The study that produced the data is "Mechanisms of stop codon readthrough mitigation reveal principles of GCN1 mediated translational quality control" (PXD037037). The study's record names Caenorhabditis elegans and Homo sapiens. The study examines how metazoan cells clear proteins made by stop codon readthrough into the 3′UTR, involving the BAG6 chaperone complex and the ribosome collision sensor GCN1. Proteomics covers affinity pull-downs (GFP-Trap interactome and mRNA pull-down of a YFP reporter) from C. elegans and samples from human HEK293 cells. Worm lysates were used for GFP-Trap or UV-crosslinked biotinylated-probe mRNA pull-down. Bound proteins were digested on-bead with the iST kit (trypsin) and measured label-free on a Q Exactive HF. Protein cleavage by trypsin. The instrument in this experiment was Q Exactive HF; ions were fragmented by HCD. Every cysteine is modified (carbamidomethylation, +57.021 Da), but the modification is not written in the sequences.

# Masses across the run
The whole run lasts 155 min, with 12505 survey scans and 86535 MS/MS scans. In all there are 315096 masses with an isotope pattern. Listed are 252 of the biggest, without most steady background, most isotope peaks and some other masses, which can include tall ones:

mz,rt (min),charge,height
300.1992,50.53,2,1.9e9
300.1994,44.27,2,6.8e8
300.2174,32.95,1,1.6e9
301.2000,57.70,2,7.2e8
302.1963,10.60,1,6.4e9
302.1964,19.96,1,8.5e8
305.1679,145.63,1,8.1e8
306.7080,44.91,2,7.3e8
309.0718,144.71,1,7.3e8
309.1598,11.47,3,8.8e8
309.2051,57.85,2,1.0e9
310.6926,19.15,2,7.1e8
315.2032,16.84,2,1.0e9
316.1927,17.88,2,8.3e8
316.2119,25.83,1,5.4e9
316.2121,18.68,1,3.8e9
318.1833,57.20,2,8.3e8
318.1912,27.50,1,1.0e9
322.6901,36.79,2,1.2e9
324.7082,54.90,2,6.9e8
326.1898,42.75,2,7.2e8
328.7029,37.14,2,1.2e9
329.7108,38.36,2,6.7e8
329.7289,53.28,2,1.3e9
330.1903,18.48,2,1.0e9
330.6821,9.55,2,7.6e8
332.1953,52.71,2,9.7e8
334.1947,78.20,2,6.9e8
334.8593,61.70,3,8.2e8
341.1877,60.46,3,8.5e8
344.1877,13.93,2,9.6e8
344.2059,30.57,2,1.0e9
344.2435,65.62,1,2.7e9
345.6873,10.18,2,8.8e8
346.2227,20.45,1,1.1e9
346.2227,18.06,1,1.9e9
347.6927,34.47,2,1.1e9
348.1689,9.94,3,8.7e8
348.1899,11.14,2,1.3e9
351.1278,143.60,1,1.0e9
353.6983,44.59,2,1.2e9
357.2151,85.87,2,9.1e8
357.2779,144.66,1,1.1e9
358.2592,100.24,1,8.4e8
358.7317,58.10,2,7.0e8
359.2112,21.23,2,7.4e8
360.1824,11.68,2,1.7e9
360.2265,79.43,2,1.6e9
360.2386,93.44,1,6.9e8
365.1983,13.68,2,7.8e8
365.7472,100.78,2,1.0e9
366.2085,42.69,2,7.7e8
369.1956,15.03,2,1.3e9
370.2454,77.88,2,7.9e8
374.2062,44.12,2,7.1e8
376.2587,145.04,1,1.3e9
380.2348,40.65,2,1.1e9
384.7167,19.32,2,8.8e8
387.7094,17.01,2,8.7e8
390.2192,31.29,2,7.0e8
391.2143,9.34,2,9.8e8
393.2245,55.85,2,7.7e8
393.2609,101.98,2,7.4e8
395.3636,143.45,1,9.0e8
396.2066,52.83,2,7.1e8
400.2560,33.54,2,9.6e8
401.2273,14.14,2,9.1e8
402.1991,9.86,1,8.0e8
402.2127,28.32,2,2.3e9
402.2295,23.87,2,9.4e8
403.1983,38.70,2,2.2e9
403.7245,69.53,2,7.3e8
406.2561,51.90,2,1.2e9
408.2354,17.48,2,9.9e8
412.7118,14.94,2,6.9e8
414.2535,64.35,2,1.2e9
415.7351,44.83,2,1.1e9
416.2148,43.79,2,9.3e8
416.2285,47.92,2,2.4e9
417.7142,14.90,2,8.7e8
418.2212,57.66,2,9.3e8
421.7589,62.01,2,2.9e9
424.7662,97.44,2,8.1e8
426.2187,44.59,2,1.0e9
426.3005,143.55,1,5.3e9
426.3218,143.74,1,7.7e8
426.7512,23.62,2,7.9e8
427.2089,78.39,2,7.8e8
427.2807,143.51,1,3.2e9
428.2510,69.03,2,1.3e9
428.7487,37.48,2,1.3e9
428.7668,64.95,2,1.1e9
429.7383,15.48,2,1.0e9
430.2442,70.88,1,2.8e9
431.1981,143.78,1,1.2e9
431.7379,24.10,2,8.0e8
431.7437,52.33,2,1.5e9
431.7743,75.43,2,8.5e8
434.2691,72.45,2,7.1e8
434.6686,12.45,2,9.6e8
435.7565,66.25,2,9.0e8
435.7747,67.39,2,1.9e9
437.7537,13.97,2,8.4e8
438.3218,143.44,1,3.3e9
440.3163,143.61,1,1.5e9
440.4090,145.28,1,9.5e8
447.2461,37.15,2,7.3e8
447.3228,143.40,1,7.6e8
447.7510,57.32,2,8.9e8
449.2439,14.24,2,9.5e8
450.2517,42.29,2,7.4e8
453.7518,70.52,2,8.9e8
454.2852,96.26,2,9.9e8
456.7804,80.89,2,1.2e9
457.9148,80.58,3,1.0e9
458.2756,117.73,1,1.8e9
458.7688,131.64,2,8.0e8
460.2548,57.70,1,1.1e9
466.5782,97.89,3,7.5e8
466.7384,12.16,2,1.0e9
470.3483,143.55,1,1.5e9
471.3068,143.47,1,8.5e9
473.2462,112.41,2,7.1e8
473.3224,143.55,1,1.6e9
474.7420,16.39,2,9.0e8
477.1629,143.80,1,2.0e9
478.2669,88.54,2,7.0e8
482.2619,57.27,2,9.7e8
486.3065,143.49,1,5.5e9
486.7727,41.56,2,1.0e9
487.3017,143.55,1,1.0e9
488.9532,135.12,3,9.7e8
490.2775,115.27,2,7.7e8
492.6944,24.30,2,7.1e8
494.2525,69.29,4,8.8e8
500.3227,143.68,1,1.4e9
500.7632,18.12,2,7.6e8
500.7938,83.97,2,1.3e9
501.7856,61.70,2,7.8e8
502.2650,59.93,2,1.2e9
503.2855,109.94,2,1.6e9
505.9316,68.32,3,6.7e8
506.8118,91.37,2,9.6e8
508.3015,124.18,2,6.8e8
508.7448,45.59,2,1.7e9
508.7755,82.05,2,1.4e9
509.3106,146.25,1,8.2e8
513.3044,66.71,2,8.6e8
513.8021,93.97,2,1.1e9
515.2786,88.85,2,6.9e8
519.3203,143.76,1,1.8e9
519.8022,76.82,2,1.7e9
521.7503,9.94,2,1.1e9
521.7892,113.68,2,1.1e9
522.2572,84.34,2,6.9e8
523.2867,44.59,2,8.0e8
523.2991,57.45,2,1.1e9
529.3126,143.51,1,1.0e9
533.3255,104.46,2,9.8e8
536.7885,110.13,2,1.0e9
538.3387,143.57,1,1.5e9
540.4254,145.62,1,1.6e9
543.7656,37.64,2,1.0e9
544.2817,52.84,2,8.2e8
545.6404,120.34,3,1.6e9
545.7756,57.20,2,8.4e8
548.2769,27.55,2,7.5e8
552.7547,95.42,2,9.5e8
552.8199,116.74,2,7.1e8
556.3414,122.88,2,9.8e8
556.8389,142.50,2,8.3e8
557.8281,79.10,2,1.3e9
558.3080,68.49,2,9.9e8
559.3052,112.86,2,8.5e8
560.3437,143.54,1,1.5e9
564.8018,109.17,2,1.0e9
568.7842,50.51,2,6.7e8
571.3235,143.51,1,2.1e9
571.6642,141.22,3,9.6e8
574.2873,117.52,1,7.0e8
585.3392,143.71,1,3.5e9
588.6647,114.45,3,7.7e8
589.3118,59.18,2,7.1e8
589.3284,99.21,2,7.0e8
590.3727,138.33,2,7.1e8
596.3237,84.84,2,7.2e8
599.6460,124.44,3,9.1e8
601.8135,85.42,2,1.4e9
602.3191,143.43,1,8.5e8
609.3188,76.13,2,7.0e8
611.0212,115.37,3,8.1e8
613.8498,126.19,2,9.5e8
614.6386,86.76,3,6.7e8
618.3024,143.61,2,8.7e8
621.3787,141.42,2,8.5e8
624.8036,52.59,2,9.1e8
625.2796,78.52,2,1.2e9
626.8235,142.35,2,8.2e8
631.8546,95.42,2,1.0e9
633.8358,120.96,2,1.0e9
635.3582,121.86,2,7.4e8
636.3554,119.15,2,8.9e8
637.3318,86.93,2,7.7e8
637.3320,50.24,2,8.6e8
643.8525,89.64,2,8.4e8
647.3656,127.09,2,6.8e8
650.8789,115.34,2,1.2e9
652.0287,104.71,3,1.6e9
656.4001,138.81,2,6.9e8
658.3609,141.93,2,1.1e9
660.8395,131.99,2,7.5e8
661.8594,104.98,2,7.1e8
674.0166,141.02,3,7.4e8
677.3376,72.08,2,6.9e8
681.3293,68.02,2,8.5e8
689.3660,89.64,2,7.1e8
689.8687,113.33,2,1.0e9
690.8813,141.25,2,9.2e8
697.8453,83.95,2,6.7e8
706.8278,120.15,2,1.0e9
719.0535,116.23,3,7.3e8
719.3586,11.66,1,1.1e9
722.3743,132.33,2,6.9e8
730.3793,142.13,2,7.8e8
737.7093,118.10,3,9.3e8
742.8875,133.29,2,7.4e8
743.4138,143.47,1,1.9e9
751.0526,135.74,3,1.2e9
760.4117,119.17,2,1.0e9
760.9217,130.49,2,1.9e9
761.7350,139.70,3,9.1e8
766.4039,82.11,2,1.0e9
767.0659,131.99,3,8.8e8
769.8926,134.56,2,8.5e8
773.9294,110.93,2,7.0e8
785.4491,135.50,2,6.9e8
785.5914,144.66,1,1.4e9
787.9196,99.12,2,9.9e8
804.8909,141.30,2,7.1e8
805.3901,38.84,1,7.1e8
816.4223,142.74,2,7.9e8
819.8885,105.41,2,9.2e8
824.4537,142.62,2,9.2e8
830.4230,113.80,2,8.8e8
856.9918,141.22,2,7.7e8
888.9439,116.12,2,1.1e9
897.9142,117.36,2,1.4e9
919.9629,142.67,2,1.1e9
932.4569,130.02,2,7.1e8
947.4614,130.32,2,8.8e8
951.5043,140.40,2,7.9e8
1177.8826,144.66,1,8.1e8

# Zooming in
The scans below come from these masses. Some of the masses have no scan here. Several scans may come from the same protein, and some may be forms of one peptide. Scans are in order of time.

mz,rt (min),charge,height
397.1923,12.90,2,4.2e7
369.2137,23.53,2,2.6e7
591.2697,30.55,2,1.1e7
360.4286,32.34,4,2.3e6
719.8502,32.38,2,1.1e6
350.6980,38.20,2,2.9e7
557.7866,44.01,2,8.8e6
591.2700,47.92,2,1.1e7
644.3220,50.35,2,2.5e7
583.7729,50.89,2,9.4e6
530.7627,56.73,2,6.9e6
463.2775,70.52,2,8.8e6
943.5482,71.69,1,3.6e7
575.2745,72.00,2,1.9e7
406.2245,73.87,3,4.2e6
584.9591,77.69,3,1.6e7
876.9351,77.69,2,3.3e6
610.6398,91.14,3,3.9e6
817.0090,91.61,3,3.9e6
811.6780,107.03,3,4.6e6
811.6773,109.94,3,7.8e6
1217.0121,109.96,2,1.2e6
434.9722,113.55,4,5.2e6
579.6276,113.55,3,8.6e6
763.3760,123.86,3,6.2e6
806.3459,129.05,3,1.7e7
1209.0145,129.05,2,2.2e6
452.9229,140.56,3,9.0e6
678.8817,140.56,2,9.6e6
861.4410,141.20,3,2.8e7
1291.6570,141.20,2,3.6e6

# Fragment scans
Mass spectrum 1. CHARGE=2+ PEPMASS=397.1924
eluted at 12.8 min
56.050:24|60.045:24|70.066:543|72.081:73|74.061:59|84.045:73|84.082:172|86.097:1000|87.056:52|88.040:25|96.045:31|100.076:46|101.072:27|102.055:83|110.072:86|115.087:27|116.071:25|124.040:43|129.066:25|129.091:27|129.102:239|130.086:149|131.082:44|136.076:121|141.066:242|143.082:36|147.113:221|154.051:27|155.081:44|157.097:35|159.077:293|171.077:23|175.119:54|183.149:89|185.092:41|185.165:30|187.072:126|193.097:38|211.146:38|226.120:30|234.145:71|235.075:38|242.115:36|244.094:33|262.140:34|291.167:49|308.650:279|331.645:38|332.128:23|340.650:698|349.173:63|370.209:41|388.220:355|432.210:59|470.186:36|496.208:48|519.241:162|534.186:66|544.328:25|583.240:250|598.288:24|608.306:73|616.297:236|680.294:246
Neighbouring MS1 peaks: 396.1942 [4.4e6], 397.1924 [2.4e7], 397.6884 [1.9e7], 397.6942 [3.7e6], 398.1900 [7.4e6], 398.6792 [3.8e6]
Sequence: LPSM(ox)SDK, 99%
What each peak is: 60.045 imm(S) | 70.066 imm(P) | 84.082 imm(K-NH3) | 86.097 imm(L/I) | 88.040 imm(D) | 129.102 y1-H2O | 130.086 y1-NH3 | 147.113 y1 | 157.097 PS-CO internal | 183.149 a2 | 185.092 PS internal | 211.146 b2 | 235.075 SM(ox) internal | 262.140 y2 | 308.650 y6-CH4SO^2 | 331.645 y6-H2O^2 | 332.128 PSM(ox) internal | 340.650 y6^2 | 349.173 y3 | 432.210 y4-CH4SO | 496.208 y4 | 519.241 y5-CH4SO | 534.186 PSM(ox)SD internal | 583.240 y5 | 616.297 y6-CH4SO | 680.294 y6

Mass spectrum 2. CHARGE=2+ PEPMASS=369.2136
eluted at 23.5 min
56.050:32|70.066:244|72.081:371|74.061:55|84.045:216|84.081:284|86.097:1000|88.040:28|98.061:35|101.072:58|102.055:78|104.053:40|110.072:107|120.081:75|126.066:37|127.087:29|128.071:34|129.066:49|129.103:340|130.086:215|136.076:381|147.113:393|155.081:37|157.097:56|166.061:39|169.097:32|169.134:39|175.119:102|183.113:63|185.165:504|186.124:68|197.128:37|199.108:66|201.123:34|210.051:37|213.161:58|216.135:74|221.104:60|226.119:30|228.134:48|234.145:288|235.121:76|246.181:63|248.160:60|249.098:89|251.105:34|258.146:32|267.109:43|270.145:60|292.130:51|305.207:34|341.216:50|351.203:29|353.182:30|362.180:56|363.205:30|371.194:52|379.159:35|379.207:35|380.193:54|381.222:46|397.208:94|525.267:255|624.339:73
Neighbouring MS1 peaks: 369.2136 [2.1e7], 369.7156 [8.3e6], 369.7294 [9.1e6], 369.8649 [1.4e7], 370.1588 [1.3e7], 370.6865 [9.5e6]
Sequence: LVGAYSK, 98%
What each peak is: 72.081 imm(V) | 84.081 imm(K-NH3) | 86.097 imm(L/I) | 101.072 GA-CO internal | 129.066 GA internal | 129.103 y1-H2O | 130.086 y1-NH3 | 136.076 imm(Y) | 147.113 y1 | 157.097 VG internal | 185.165 a2 | 213.161 b2 | 216.135 y2-H2O | 228.134 VGA internal | 234.145 y2 | 251.105 YS internal | 292.130 GAY internal | 341.216 b4 | 379.159 GAYS internal | 397.208 y3 | 525.267 y5 | 624.339 y6

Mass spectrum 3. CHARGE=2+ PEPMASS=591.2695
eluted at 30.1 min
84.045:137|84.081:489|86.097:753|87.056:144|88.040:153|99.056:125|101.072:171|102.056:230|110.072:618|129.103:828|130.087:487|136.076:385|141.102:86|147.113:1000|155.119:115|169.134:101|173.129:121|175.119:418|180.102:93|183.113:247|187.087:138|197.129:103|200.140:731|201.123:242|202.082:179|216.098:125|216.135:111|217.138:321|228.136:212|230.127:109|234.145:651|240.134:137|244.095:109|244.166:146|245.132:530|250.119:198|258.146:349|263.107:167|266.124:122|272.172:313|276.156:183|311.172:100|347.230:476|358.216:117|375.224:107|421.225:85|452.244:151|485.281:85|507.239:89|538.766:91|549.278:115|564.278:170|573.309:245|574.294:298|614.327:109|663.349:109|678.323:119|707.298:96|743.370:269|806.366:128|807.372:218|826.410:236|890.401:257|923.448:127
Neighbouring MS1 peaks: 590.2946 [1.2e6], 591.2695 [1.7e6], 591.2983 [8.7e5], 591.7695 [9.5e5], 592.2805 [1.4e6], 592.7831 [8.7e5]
Sequence: NLM(ox)EEQVM(ox)R, 99%
What each peak is: 84.045 imm(E-H2O) | 86.097 imm(L/I) | 87.056 a1 | 101.072 imm(Q) | 102.056 imm(E) | 175.119 y1 | 200.140 a2 | 228.136 b2 | 311.172 b3-CH4SO | 421.225 y3 | 549.278 y4 | 614.327 y5-CH4SO | 678.323 y5 | 743.370 y6-CH4SO | 807.372 y6

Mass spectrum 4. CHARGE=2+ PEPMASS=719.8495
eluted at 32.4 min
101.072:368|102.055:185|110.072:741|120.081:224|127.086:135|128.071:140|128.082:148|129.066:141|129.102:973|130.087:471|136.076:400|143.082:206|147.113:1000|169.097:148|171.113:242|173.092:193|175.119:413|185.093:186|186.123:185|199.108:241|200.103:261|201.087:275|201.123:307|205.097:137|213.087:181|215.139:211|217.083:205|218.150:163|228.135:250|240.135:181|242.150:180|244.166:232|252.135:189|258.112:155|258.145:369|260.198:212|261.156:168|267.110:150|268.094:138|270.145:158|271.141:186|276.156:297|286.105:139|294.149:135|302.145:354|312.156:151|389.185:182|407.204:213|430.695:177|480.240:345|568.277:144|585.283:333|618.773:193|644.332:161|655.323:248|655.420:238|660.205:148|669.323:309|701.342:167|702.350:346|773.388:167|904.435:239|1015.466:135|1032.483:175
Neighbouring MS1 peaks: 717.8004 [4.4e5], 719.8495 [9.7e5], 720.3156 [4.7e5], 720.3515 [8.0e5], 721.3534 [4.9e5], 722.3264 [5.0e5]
Sequence: TPAHQMGHVGFEK, 99%
What each peak is: 101.072 imm(Q) | 102.055 imm(E) | 110.072 imm(H) | 120.081 imm(F) | 129.102 y1-H2O | 130.087 y1-NH3 | 147.113 y1 | 171.113 a2 | 199.108 b2 | 242.150 a3 | 252.135 b3-H2O | 258.145 y2-H2O | 270.145 b3 | 276.156 y2 | 407.204 b4 | 430.695 b8^2 | 480.240 y4 | 585.283 y10^2 | 669.323 y12^2 | 773.388 y7 | 904.435 y8 | 1015.466 y9-NH3 | 1032.483 y9

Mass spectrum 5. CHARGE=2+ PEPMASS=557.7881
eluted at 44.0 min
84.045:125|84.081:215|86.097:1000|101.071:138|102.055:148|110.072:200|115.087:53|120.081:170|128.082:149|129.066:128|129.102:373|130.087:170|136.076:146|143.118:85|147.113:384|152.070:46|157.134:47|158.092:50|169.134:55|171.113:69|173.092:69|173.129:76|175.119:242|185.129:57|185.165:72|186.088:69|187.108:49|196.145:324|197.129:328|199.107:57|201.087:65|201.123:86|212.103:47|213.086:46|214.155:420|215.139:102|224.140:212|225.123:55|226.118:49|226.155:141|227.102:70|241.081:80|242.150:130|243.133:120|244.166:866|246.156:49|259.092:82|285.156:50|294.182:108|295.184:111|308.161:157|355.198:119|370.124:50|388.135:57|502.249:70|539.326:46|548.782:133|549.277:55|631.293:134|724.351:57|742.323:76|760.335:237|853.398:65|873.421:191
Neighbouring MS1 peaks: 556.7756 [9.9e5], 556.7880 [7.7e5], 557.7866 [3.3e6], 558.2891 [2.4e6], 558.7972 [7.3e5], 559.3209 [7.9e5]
Sequence: QIIEEEEPK, 99%
What each peak is: 84.045 imm(E-H2O) | 84.081 imm(K-NH3) | 86.097 imm(L/I) | 101.071 a1 | 102.055 imm(E) | 129.102 y1-H2O | 130.087 y1-NH3 | 147.113 y1 | 199.107 EP-CO internal | 214.155 a2 | 215.139 IE-CO internal | 224.140 b2-H2O | 225.123 b2-NH3 | 226.155 y2-H2O | 227.102 EP internal | 241.081 EE-H2O internal | 242.150 b2 | 243.133 IE internal | 244.166 y2 | 259.092 EE internal | 355.198 y3-H2O | 370.124 EEE-H2O internal | 388.135 EEE internal | 502.249 y4 | 548.782 precursor-H2O^2 | 549.277 precursor-NH3^2 | 631.293 y5 | 724.351 b6-H2O | 742.323 y6-H2O | 760.335 y6 | 853.398 b7-H2O | 873.421 y7

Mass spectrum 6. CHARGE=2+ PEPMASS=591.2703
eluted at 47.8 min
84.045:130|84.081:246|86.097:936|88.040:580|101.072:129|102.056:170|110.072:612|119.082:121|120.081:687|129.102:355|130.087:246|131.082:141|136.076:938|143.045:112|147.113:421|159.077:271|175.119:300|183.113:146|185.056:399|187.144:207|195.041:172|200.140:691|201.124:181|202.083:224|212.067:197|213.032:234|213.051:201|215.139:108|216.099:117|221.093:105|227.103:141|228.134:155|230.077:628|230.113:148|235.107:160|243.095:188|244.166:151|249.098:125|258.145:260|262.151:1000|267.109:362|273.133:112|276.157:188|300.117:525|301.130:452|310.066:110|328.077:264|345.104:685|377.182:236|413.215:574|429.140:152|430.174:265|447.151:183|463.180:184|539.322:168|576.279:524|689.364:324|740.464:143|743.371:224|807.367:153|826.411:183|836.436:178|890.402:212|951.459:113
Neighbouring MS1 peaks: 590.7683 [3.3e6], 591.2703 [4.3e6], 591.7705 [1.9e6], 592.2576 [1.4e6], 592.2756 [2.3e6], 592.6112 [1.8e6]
Sequence: DNDFIYHEK at M+1, 90%
What each peak is: 84.045 imm(E-H2O) | 84.081 imm(K-NH3) | 86.097 imm(L/I) | 88.040 a1 | 102.056 imm(E) | 110.072 imm(H) | 120.081 imm(F) | 129.102 y1-H2O | 130.087 y1-NH3 | 136.076 imm(Y) | 147.113 y1 | 202.083 a2 | 212.067 b2-H2O | 213.051 b2-NH3 | 230.077 b2 | 249.098 HE-H2O internal | 258.145 y2-H2O | 267.109 HE internal | 273.133 YH-CO internal | 276.157 y2 | 301.130 YH internal | 328.077 b3-NH3 | 345.104 b3 | 413.215 y3 | 430.174 YHE internal | 576.279 y4 | 689.364 y5 | 836.436 y6 | 951.459 y7

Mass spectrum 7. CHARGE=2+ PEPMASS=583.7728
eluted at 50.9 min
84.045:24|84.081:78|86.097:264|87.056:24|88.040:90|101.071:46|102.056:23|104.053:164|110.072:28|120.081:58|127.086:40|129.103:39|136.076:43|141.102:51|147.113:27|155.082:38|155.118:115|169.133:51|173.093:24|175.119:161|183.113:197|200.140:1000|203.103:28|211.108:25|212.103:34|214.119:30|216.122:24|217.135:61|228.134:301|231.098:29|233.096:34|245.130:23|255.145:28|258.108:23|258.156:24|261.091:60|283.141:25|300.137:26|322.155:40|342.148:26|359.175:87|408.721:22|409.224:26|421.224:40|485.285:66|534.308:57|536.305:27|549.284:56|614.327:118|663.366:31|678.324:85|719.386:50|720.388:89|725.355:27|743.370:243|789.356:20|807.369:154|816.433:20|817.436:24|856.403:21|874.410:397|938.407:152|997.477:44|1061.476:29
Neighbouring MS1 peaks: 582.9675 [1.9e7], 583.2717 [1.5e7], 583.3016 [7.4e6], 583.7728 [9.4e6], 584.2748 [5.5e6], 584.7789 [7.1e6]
Sequence: NLMEEQVM(ox)R at M+1, 99%
What each peak is: 84.045 imm(E-H2O) | 86.097 imm(L/I) | 87.056 a1 | 101.071 imm(Q) | 102.056 imm(E) | 104.053 imm(M) | 175.119 y1 | 200.140 a2 | 211.108 b2-NH3 | 217.135 LM-CO internal | 228.134 b2 | 233.096 ME-CO internal | 245.130 LM internal | 258.108 EQ internal | 258.156 y2-CH4SO | 261.091 ME internal | 322.155 y2 | 342.148 b3-NH3 | 359.175 b3 | 421.224 y3 | 485.285 y4-CH4SO | 549.284 y4 | 614.327 y5-CH4SO | 678.324 y5 | 743.370 y6-CH4SO | 789.356 y6-H2O | 807.369 y6 | 874.410 y7-CH4SO | 938.407 y7

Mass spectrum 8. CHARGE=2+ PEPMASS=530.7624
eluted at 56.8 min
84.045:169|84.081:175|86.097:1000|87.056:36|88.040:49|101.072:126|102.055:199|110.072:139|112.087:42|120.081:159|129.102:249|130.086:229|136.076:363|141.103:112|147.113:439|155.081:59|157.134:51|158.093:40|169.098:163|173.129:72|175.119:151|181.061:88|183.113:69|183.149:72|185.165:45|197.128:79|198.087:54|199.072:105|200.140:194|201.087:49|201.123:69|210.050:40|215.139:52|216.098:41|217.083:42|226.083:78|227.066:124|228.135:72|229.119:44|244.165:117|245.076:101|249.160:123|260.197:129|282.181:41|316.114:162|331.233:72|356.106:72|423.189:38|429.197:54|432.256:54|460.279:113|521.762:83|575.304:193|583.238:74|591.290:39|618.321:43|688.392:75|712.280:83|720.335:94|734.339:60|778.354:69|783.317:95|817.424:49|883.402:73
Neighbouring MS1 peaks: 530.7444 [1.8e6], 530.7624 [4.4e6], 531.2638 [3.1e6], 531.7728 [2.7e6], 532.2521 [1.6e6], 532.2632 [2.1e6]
Sequence: QDELDEAIK, 99%
What each peak is: 84.045 imm(E-H2O) | 84.081 imm(K-NH3) | 86.097 imm(L/I) | 88.040 imm(D) | 101.072 a1 | 102.055 imm(E) | 129.102 y1-H2O | 130.086 y1-NH3 | 147.113 y1 | 201.087 EA internal | 201.123 LD-CO internal | 216.098 a2 | 217.083 DE-CO internal | 226.083 b2-H2O | 227.066 b2-NH3 | 229.119 LD internal | 245.076 DE internal | 260.197 y2 | 316.114 DEA internal | 331.233 y3 | 356.106 b3-NH3 | 429.197 LDEA internal | 460.279 y4 | 521.762 precursor-H2O^2 | 575.304 y5 | 583.238 b5-H2O | 688.392 y6 | 712.280 b6-H2O | 783.317 b7-H2O | 817.424 y7

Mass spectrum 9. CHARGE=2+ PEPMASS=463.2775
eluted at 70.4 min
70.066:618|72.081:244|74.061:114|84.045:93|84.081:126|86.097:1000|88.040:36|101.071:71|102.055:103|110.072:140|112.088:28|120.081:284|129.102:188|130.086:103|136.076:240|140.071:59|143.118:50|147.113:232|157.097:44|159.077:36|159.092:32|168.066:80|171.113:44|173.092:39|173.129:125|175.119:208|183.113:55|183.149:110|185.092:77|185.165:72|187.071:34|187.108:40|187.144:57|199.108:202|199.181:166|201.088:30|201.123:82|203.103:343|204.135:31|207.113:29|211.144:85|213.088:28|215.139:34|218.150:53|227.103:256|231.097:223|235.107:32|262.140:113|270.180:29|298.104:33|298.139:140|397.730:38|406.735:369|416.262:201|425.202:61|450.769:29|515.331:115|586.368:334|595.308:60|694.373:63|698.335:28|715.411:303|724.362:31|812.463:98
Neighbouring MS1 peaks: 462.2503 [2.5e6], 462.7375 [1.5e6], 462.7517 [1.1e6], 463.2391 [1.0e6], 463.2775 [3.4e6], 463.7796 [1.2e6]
Sequence: LPEAVGAIR, 99%
What each peak is: 70.066 imm(P) | 72.081 imm(V) | 84.045 imm(E-H2O) | 86.097 imm(L/I) | 102.055 imm(E) | 112.088 imm(R-NH3) | 129.102 VG-CO internal | 143.118 AV-CO internal | 157.097 VG internal | 171.113 AV internal | 173.092 EA-CO internal | 175.119 y1 | 183.149 a2 | 199.108 PE-CO internal | 201.088 EA internal | 211.144 b2 | 227.103 PE internal | 298.139 PEA internal | 397.730 y8-H2O^2 | 406.735 y8^2 | 416.262 y4 | 515.331 y5 | 586.368 y6 | 715.411 y7 | 812.463 y8

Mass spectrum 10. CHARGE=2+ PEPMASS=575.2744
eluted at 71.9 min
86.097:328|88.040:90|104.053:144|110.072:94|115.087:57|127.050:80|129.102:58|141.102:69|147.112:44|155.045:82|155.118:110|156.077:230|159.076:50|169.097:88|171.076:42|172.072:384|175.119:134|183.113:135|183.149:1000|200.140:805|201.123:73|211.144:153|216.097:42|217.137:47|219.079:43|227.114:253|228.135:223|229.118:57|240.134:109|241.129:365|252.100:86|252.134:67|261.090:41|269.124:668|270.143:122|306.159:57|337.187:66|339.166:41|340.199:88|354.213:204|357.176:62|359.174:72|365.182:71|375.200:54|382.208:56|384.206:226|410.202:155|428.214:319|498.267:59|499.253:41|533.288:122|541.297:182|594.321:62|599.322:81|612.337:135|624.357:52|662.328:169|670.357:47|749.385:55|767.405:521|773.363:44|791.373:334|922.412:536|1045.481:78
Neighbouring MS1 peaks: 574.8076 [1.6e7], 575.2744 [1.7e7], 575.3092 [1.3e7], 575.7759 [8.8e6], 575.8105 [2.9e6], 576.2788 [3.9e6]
Sequence: NLMEEQVMR, 99%
What each peak is: 86.097 imm(L/I) | 104.053 imm(M) | 175.119 y1 | 200.140 a2 | 228.135 b2 | 306.159 y2 | 339.166 EQV-H2O internal | 357.176 EQV internal | 359.174 b3 | 533.288 y4 | 662.328 y5 | 773.363 y6-H2O | 791.373 y6 | 922.412 y7
Likely co-fragmented peptide: GNPIPATSAIAH (2+), giving 156.077 y1 | 172.072 b2 | 227.114 y2 | 269.124 b3 | 340.199 y3 | 382.208 b4 | 498.267 y5 | 767.405 y8

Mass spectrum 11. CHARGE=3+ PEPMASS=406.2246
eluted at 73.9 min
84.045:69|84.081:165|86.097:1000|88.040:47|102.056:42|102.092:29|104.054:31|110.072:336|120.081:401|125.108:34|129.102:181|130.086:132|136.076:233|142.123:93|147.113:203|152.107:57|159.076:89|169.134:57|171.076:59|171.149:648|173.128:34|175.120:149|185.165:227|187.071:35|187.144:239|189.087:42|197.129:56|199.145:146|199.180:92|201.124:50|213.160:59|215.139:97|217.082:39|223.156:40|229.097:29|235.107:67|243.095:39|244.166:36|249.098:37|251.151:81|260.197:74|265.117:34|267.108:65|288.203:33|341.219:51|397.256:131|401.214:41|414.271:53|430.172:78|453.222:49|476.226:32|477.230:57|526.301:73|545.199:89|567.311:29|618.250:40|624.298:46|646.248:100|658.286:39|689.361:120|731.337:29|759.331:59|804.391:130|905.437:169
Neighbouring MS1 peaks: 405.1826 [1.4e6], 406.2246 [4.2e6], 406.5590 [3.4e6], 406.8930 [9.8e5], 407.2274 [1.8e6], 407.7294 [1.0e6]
Sequence: VVLTDYEHIK, 99%
What each peak is: 84.045 imm(E-H2O) | 84.081 imm(K-NH3) | 86.097 imm(L/I) | 88.040 imm(D) | 102.056 imm(E) | 110.072 imm(H) | 129.102 y1-H2O | 130.086 y1-NH3 | 136.076 imm(Y) | 147.113 y1 | 171.149 a2 | 185.165 VL-CO internal | 187.144 LT-CO internal | 189.087 TD-CO internal | 197.129 LT-H2O internal | 199.145 b2 | 213.160 VL internal | 215.139 LT internal | 217.082 TD internal | 223.156 HI-CO internal | 249.098 EH-H2O internal | 251.151 HI internal | 260.197 y2 | 267.108 EH internal | 397.256 y3 | 430.172 YEH internal | 453.222 y7^2 | 526.301 y4 | 545.199 DYEH internal | 689.361 y5 | 804.391 y6 | 905.437 y7

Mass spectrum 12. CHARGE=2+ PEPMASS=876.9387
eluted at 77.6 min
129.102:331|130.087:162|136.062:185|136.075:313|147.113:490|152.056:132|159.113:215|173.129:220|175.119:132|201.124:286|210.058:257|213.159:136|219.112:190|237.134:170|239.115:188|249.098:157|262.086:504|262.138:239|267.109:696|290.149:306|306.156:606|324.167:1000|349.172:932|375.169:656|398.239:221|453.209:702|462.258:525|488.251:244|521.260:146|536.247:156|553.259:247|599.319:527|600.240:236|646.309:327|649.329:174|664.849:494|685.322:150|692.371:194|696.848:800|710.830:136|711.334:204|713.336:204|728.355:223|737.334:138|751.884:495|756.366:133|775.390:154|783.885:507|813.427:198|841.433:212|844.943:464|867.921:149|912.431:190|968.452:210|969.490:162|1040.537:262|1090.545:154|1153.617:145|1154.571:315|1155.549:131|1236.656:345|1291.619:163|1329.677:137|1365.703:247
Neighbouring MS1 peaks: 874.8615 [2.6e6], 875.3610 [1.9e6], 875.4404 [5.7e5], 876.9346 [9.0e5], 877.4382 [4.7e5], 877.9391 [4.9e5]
Sequence: SVHEM(ox)LAQLEHISDK, 99%
What each peak is: 129.102 y1-H2O | 130.087 y1-NH3 | 147.113 y1 | 159.113 a2 | 173.129 IS-CO internal | 201.124 IS internal | 237.134 VH internal | 239.115 HE-CO internal | 249.098 HE-H2O internal | 262.138 y2 | 267.109 HE internal | 306.156 b3-H2O | 324.167 b3 | 349.172 y3 | 453.209 b4 | 462.258 y4 | 536.247 b5-CH4SO | 599.319 y5 | 600.240 b5 | 646.309 b11^2 | 649.329 b6-CH4SO | 711.334 y6-NH3 | 713.336 b6 | 728.355 y6 | 751.884 y13-CH4SO^2 | 783.885 y13^2 | 841.433 y7 | 867.921 precursor-H2O^2 | 912.431 b8 | 969.490 y8 | 1040.537 y9 | 1153.617 y10 | 1154.571 b10 | 1236.656 y11-CH4SO | 1291.619 b11 | 1365.703 y12-CH4SO

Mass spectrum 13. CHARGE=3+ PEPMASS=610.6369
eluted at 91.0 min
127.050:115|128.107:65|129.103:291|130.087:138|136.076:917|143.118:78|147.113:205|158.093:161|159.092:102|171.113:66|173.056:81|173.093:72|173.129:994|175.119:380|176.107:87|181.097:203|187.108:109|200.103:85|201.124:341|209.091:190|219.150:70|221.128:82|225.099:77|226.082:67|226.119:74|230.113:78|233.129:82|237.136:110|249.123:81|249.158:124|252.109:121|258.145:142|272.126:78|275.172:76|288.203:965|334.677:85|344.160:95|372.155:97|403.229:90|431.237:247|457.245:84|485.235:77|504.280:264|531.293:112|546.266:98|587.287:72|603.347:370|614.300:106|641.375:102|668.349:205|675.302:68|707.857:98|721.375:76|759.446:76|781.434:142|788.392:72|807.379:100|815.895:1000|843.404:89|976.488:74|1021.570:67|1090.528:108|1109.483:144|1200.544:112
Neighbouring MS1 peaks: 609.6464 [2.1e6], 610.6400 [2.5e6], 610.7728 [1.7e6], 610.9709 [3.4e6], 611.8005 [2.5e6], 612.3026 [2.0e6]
Sequence: EPYLVHNCGGVVTDLR at M+1, 90%
What each peak is: 136.076 imm(Y) | 158.093 y1-NH3 | 175.119 y1 | 209.091 b2-H2O | 288.203 y2 | 372.155 b3-H2O | 403.229 y3 | 485.235 b4-H2O | 504.280 y4 | 603.347 y5 | 614.300 y11^2 | 721.375 b6-H2O | 976.488 y9 | 1090.528 y10 | 1109.483 b10-H2O
Likely co-fragmented peptide: TVSEQLRNDLEDAANR (3+), giving 201.124 b2 | 431.237 y4 | 546.266 y5 | 675.302 y6 | 788.392 y7

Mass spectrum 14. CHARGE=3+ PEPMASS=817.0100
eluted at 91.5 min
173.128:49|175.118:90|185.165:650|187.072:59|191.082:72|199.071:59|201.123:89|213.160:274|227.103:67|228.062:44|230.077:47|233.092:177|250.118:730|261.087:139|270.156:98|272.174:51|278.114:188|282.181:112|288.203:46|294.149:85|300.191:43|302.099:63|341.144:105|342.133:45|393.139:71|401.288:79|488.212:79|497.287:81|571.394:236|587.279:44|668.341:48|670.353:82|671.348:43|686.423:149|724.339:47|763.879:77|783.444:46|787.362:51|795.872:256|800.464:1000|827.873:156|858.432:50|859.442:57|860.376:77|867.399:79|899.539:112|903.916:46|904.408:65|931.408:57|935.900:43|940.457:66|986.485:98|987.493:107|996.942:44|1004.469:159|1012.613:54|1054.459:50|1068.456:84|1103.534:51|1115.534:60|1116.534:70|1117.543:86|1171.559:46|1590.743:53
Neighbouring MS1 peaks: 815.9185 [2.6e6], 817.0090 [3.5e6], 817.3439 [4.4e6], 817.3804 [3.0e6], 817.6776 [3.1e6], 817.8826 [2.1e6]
Sequence: NYDGESEPENFVHAYM(ox)QQM(ox)K, 90%
What each peak is: 250.118 a2 | 261.087 b2-NH3 | 278.114 b2 | 294.149 y2 | 302.099 DGE internal | 341.144 PEN internal | 393.139 b3 | 488.212 PENF internal | 587.279 PENFV internal | 724.339 PENFVH internal | 795.872 y13-CH4SO^2 | 827.873 y13^2 | 860.376 y6 | 867.399 y7-CH4SO | 903.916 y15-CH4SO^2 | 931.408 y7 | 935.900 y15^2 | 1004.469 y8-CH4SO | 1068.456 y8 | 1103.534 y9-CH4SO | 1590.743 y13-CH4SO

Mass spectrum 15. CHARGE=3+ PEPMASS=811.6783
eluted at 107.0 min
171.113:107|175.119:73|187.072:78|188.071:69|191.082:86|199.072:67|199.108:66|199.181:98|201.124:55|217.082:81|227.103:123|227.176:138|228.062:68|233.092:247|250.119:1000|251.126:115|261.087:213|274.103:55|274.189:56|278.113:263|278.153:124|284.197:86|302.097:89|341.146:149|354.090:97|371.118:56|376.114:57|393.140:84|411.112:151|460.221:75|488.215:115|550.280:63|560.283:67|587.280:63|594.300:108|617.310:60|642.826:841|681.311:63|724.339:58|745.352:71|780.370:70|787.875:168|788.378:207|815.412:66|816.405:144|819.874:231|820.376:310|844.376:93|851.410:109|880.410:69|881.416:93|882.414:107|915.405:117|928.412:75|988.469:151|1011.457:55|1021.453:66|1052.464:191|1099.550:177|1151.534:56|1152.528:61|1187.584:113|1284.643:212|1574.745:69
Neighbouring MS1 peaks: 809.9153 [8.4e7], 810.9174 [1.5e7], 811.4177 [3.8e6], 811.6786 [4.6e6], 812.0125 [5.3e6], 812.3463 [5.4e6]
Compared with scan 14, the neutral mass is about 16.00 Da lighter. The peaks in common include that scan's b2 and b3. Moved by the same mass, divided by the ion's charge: that scan's y2 to 278.153, y6 to 844.376, y7 to 915.405, y8 to 1052.464, y13^2 to 819.874.
Sequence: NYDGESEPENFVHAYM(ox)QQMK, 85% or another sequence or form, 15%
What each peak is: 250.119 a2 | 261.087 b2-NH3 | 274.103 GES internal | 278.113 b2 | 278.153 y2 | 302.097 DGE internal | 341.146 PEN internal | 376.114 b3-NH3 | 393.140 b3 | 488.215 PENF internal | 587.280 PENFV internal | 617.310 y5-CH4SO | 681.311 y5 | 724.339 PENFVH internal | 780.370 y6-CH4SO | 787.875 y13-CH4SO^2 | 788.378 y13-CH4SO^2+i | 819.874 y13^2 | 820.376 y13^2+i | 844.376 y6 | 851.410 y7-CH4SO | 915.405 y7 | 988.469 y8-CH4SO | 1052.464 y8 | 1151.534 y9 | 1152.528 y9+i | 1574.745 y13-CH4SO

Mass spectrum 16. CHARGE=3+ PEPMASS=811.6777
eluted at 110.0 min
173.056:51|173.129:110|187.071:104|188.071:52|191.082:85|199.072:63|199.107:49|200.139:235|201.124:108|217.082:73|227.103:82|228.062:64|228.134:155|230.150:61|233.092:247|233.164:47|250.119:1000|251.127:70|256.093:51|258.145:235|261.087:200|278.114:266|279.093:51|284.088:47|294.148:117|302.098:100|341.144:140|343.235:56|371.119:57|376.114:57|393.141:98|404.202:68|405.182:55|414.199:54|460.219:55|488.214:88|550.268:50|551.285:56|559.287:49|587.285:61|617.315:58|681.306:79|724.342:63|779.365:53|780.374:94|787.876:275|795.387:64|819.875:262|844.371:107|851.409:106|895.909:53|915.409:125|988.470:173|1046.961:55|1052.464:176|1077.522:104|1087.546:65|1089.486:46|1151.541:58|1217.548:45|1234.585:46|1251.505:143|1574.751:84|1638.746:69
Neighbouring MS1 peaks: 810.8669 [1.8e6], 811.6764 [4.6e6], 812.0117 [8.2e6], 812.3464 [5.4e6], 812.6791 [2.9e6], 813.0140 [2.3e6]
The same precursor as scan 15, but 3 min later. A modification may sit on another residue here, which would move the fragments between the two sites. The peaks in common include that scan's b2, b3, y5, y6, y7, y8, y9 and y13^2.
Sequence: NYDGESEPENFVHAYMQQM(ox)K, 99%
What each peak is: 230.150 y2-CH4SO | 250.119 a2 | 261.087 b2-NH3 | 278.114 b2 | 284.088 DGE-H2O internal | 294.148 y2 | 302.098 DGE internal | 341.144 PEN internal | 376.114 b3-NH3 | 393.141 b3 | 405.182 y3-NH3 | 488.214 PENF internal | 550.268 y4 | 587.285 PENFV internal | 681.306 y5 | 724.342 PENFVH internal | 780.374 y6-CH4SO | 787.876 y13-CH4SO^2 | 819.875 y13^2 | 844.371 y6 | 851.409 y7-CH4SO | 915.409 y7 | 988.470 y8-CH4SO | 1052.464 y8 | 1151.541 y9 | 1574.751 y13-CH4SO | 1638.746 y13

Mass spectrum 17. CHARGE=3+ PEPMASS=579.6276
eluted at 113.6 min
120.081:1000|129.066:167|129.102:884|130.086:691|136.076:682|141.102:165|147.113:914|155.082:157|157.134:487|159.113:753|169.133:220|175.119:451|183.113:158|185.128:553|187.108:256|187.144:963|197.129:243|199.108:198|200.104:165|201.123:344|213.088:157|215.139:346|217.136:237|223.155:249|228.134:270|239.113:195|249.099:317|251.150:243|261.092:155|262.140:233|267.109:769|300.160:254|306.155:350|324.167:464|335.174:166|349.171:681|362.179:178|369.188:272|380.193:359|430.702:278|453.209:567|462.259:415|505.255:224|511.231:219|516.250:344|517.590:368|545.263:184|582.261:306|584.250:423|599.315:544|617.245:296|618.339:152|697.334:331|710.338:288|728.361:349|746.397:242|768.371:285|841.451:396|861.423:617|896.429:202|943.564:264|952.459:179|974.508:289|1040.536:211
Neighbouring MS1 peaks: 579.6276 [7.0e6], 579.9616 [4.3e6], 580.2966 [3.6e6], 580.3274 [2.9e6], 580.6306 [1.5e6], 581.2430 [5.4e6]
Relative to scan 12, this peptide measures about 16.00 Da lighter. Shared peaks include that scan's b4, y1, y2, y3, y4, y5, y6 and y9. Moved by the same mass: that scan's b5 to 584.250, b6 to 697.334, b8 to 896.429.
Sequence: SVHEMLAQLEHISDK, 99%
What each peak is: 129.102 y1-H2O | 130.086 y1-NH3 | 147.113 y1 | 159.113 a2 | 187.108 b2 | 262.140 y2 | 300.160 y5^2 | 306.155 b3-H2O | 324.167 b3 | 349.171 y3 | 380.193 LEH internal | 453.209 b4 | 462.259 y4 | 511.231 HEML internal | 517.590 y13^3 | 584.250 b5 | 599.315 y5 | 697.334 b6 | 728.361 y6 | 768.371 b7 | 896.429 b8 | 1040.536 y9

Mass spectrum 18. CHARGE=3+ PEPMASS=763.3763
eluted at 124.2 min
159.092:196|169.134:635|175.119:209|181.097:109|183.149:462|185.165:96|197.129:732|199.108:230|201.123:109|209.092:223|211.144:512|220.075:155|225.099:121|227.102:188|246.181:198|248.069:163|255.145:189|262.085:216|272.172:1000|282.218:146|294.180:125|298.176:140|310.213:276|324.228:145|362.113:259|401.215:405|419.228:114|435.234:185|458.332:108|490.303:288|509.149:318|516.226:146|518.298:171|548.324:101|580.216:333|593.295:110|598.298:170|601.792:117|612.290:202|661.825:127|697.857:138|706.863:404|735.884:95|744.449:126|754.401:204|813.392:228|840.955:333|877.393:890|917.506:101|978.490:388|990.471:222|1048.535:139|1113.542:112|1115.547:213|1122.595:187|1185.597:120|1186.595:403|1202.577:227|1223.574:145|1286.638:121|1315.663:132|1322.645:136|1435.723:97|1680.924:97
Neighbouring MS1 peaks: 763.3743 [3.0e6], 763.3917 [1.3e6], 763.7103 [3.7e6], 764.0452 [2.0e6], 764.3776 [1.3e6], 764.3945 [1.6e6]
Sequence: CSNM(ox)VPILATHMNTEDVLVK, 99%
What each peak is: 220.075 a2 | 246.181 y2 | 248.069 b2 | 362.113 b3 | 458.332 y4 | 509.149 b4 | 593.295 y10^2 | 612.290 b11-NH3^2 | 735.884 y13^2 | 840.955 y15^2 | 917.506 y8 | 1048.535 y9 | 1185.597 y10 | 1286.638 y11

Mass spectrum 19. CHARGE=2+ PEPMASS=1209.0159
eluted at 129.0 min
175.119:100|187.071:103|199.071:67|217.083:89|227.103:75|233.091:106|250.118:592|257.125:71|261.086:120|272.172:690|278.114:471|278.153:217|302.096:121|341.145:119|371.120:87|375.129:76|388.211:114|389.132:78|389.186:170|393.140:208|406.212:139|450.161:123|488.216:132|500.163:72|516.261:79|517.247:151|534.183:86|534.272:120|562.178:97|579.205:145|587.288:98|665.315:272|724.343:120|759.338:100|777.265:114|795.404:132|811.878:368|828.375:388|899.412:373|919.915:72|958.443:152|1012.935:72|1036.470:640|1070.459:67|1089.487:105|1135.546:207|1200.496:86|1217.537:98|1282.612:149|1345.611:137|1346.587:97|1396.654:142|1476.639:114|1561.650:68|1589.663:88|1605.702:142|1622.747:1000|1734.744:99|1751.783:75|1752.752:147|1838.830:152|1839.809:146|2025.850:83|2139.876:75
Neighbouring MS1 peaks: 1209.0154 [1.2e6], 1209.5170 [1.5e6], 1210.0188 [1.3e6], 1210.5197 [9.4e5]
Against scan 16, the neutral mass is about 15.99 Da lighter. The peaks in common include scan 16's b2 and b3. Shifted by that mass: that scan's y2 to 278.153, y4 to 534.272, y5 to 665.315, y6 to 828.375, y7 to 899.412.
Sequence: NYDGESEPENFVHAYMQQMK, 99%
What each peak is: 187.071 GE internal | 199.071 ES-H2O internal | 217.083 ES internal | 227.103 EP internal | 250.118 a2 | 257.125 QQ internal | 261.086 b2-NH3 | 278.114 b2 | 278.153 y2 | 302.096 DGE internal | 341.145 PEN internal | 375.129 b3-H2O | 389.132 DGES internal | 389.186 y3-NH3 | 393.140 b3 | 406.212 y3 | 450.161 b4 | 488.216 PENF internal | 516.261 y4-H2O | 517.247 y4-NH3 | 534.272 y4 | 562.178 b5-NH3 | 579.205 b5 | 665.315 y5 | 724.343 PENFVH internal | 777.265 b7-H2O | 811.878 y13^2 | 828.375 y6 | 899.412 y7 | 919.915 y15^2 | 1036.470 y8 | 1135.546 y9 | 1200.496 precursor-NH3^2 | 1282.612 y10 | 1396.654 y11 | 1561.650 a14 | 1589.663 b14 | 1622.747 y13 | 1751.783 y14 | 1838.830 y15 | 2139.876 b18

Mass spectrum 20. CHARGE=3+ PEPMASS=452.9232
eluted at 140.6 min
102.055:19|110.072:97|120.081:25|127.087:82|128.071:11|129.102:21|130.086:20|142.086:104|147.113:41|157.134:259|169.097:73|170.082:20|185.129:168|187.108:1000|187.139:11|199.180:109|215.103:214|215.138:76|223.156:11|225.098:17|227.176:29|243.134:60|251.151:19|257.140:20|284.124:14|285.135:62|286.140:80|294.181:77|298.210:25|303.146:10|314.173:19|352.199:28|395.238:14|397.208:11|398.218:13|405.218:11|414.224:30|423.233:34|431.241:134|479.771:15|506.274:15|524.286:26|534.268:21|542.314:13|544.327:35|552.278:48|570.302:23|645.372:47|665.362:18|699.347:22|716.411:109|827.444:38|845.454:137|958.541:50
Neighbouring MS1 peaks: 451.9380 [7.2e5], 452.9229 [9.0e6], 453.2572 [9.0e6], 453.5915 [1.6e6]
Sequence: DVALIEATLHFK, 99%
What each peak is: 102.055 imm(E) | 110.072 imm(H) | 120.081 imm(F) | 129.102 y1-H2O | 130.086 y1-NH3 | 147.113 y1 | 157.134 AL-CO internal | 185.129 AL internal | 187.108 a2 | 199.180 LI-CO internal | 215.103 b2 | 215.138 TL internal | 223.156 LH-CO internal | 227.176 LI internal | 243.134 IE internal | 251.151 LH internal | 257.140 HF-CO internal | 285.135 HF internal | 286.140 b3 | 294.181 y2 | 298.210 ALI internal | 314.173 IEA internal | 352.199 TLH internal | 398.218 LHF internal | 414.224 y7-H2O^2 | 423.233 y7^2 | 431.241 y3 | 479.771 y8^2 | 544.327 y4 | 645.372 y5 | 716.411 y6 | 827.444 y7-H2O | 845.454 y7 | 958.541 y8

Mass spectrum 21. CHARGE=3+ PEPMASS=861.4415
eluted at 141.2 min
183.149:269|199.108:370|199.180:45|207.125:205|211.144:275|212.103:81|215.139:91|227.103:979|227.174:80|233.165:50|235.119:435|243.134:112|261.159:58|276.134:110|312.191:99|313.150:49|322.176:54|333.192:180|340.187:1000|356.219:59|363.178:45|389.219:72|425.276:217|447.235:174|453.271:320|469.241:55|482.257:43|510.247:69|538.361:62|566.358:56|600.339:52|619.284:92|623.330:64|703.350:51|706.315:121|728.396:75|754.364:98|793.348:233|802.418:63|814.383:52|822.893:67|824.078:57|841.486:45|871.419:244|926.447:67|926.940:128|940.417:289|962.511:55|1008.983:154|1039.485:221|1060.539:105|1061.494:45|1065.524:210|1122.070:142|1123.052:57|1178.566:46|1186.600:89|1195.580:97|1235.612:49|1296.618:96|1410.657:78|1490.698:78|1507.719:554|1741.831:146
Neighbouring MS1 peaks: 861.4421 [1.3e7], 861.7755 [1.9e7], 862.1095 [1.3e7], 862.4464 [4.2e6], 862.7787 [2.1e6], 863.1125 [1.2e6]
Sequence: LPEILFQPHPNTGVVFSSGDNWK, 99%
What each peak is: 183.149 a2 | 199.108 PE-CO internal | 199.180 IL-CO internal | 207.125 PH-CO internal | 211.144 b2 | 212.103 PN internal | 215.139 EI-CO internal | 227.103 PE internal | 227.174 IL internal | 233.165 LF-CO internal | 235.119 PH internal | 243.134 EI internal | 261.159 LF internal | 276.134 FQ internal | 312.191 a3 | 313.150 PNT internal | 322.176 b3-H2O | 333.192 y2 | 340.187 b3 | 356.219 EIL internal | 363.178 QPH internal | 389.219 LFQ internal | 425.276 a4 | 447.235 y3 | 453.271 b4 | 469.241 PNTGV internal | 510.247 FQPH internal | 538.361 a5 | 566.358 b5 | 600.339 PEILF internal | 619.284 y5 | 706.315 y6 | 728.396 PEILFQ internal | 754.364 y14^2 | 793.348 y7 | 814.383 y15-NH3^2 | 822.893 y15^2 | 841.486 b7 | 871.419 y16^2 | 926.447 y17-H2O^2 | 926.940 y17-NH3^2 | 940.417 y8 | 1008.983 y18^2 | 1039.485 y9 | 1065.524 y19^2 | 1122.070 y20^2 | 1195.580 y11 | 1296.618 y12 | 1410.657 y13 | 1490.698 y14-NH3 | 1507.719 y14 | 1741.831 y16

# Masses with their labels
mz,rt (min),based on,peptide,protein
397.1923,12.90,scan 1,LPSM(ox)SDK,cyp-14a5
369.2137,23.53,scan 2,LVGAYSK,srpa-72
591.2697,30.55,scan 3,NLM(ox)EEQVM(ox)R,cyp-14a5
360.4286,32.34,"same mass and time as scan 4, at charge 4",TPAHQMGHVGFEK,srpa-72
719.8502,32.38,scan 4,TPAHQMGHVGFEK,srpa-72
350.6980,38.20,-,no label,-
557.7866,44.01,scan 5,QIIEEEEPK,lact-3
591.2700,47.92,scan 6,DNDFIYHEK at M+1,-
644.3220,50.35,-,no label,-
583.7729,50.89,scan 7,NLMEEQVM(ox)R at M+1,cyp-14a5
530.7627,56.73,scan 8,QDELDEAIK,srpa-72
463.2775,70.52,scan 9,LPEAVGAIR,srpa-72
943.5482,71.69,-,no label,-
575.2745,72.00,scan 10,NLMEEQVMR,cyp-14a5
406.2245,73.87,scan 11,VVLTDYEHIK,cyp-14a5
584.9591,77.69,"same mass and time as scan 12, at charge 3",SVHEM(ox)LAQLEHISDK,cyp-14a5
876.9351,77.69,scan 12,SVHEM(ox)LAQLEHISDK,cyp-14a5
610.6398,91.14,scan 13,EPYLVHNCGGVVTDLR at M+1,-
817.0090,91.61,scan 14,NYDGESEPENFVHAYM(ox)QQM(ox)K,cyp-14a5
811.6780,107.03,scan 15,NYDGESEPENFVHAYM(ox)QQMK,cyp-14a5
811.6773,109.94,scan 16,NYDGESEPENFVHAYMQQM(ox)K,cyp-14a5
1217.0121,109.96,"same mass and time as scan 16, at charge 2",NYDGESEPENFVHAYMQQM(ox)K,cyp-14a5
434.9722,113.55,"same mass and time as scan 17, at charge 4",SVHEMLAQLEHISDK,cyp-14a5
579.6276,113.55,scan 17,SVHEMLAQLEHISDK,cyp-14a5
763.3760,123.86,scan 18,CSNM(ox)VPILATHMNTEDVLVK,cyp-14a5
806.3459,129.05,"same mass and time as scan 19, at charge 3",NYDGESEPENFVHAYMQQMK,cyp-14a5
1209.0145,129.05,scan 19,NYDGESEPENFVHAYMQQMK,cyp-14a5
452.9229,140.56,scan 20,DVALIEATLHFK,srpa-72
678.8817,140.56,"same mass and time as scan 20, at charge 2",DVALIEATLHFK,srpa-72
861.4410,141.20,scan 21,LPEILFQPHPNTGVVFSSGDNWK,cyp-14a5
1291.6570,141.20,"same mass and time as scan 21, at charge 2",LPEILFQPHPNTGVVFSSGDNWK,cyp-14a5

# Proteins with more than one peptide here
- Scans 1, 3, 7, 10, 11, 12, 14, 15, 16, 17, 18, 19 and 21: 7 peptides of CYtochrome P450 family (cyp-14a5, Q27531). These scans cover residues 71-80, 97-119, 137-160, 257-276, 337-343 and 359-378 of its 492 residues.
- Scans 2, 4, 8, 9 and 20: 5 peptides of Signal recognition particle subunit SRP72 (srpa-72, P91240). These scans cover residues 69-81, 88-96, 332-343, 375-383 and 469-475 of its 635 residues.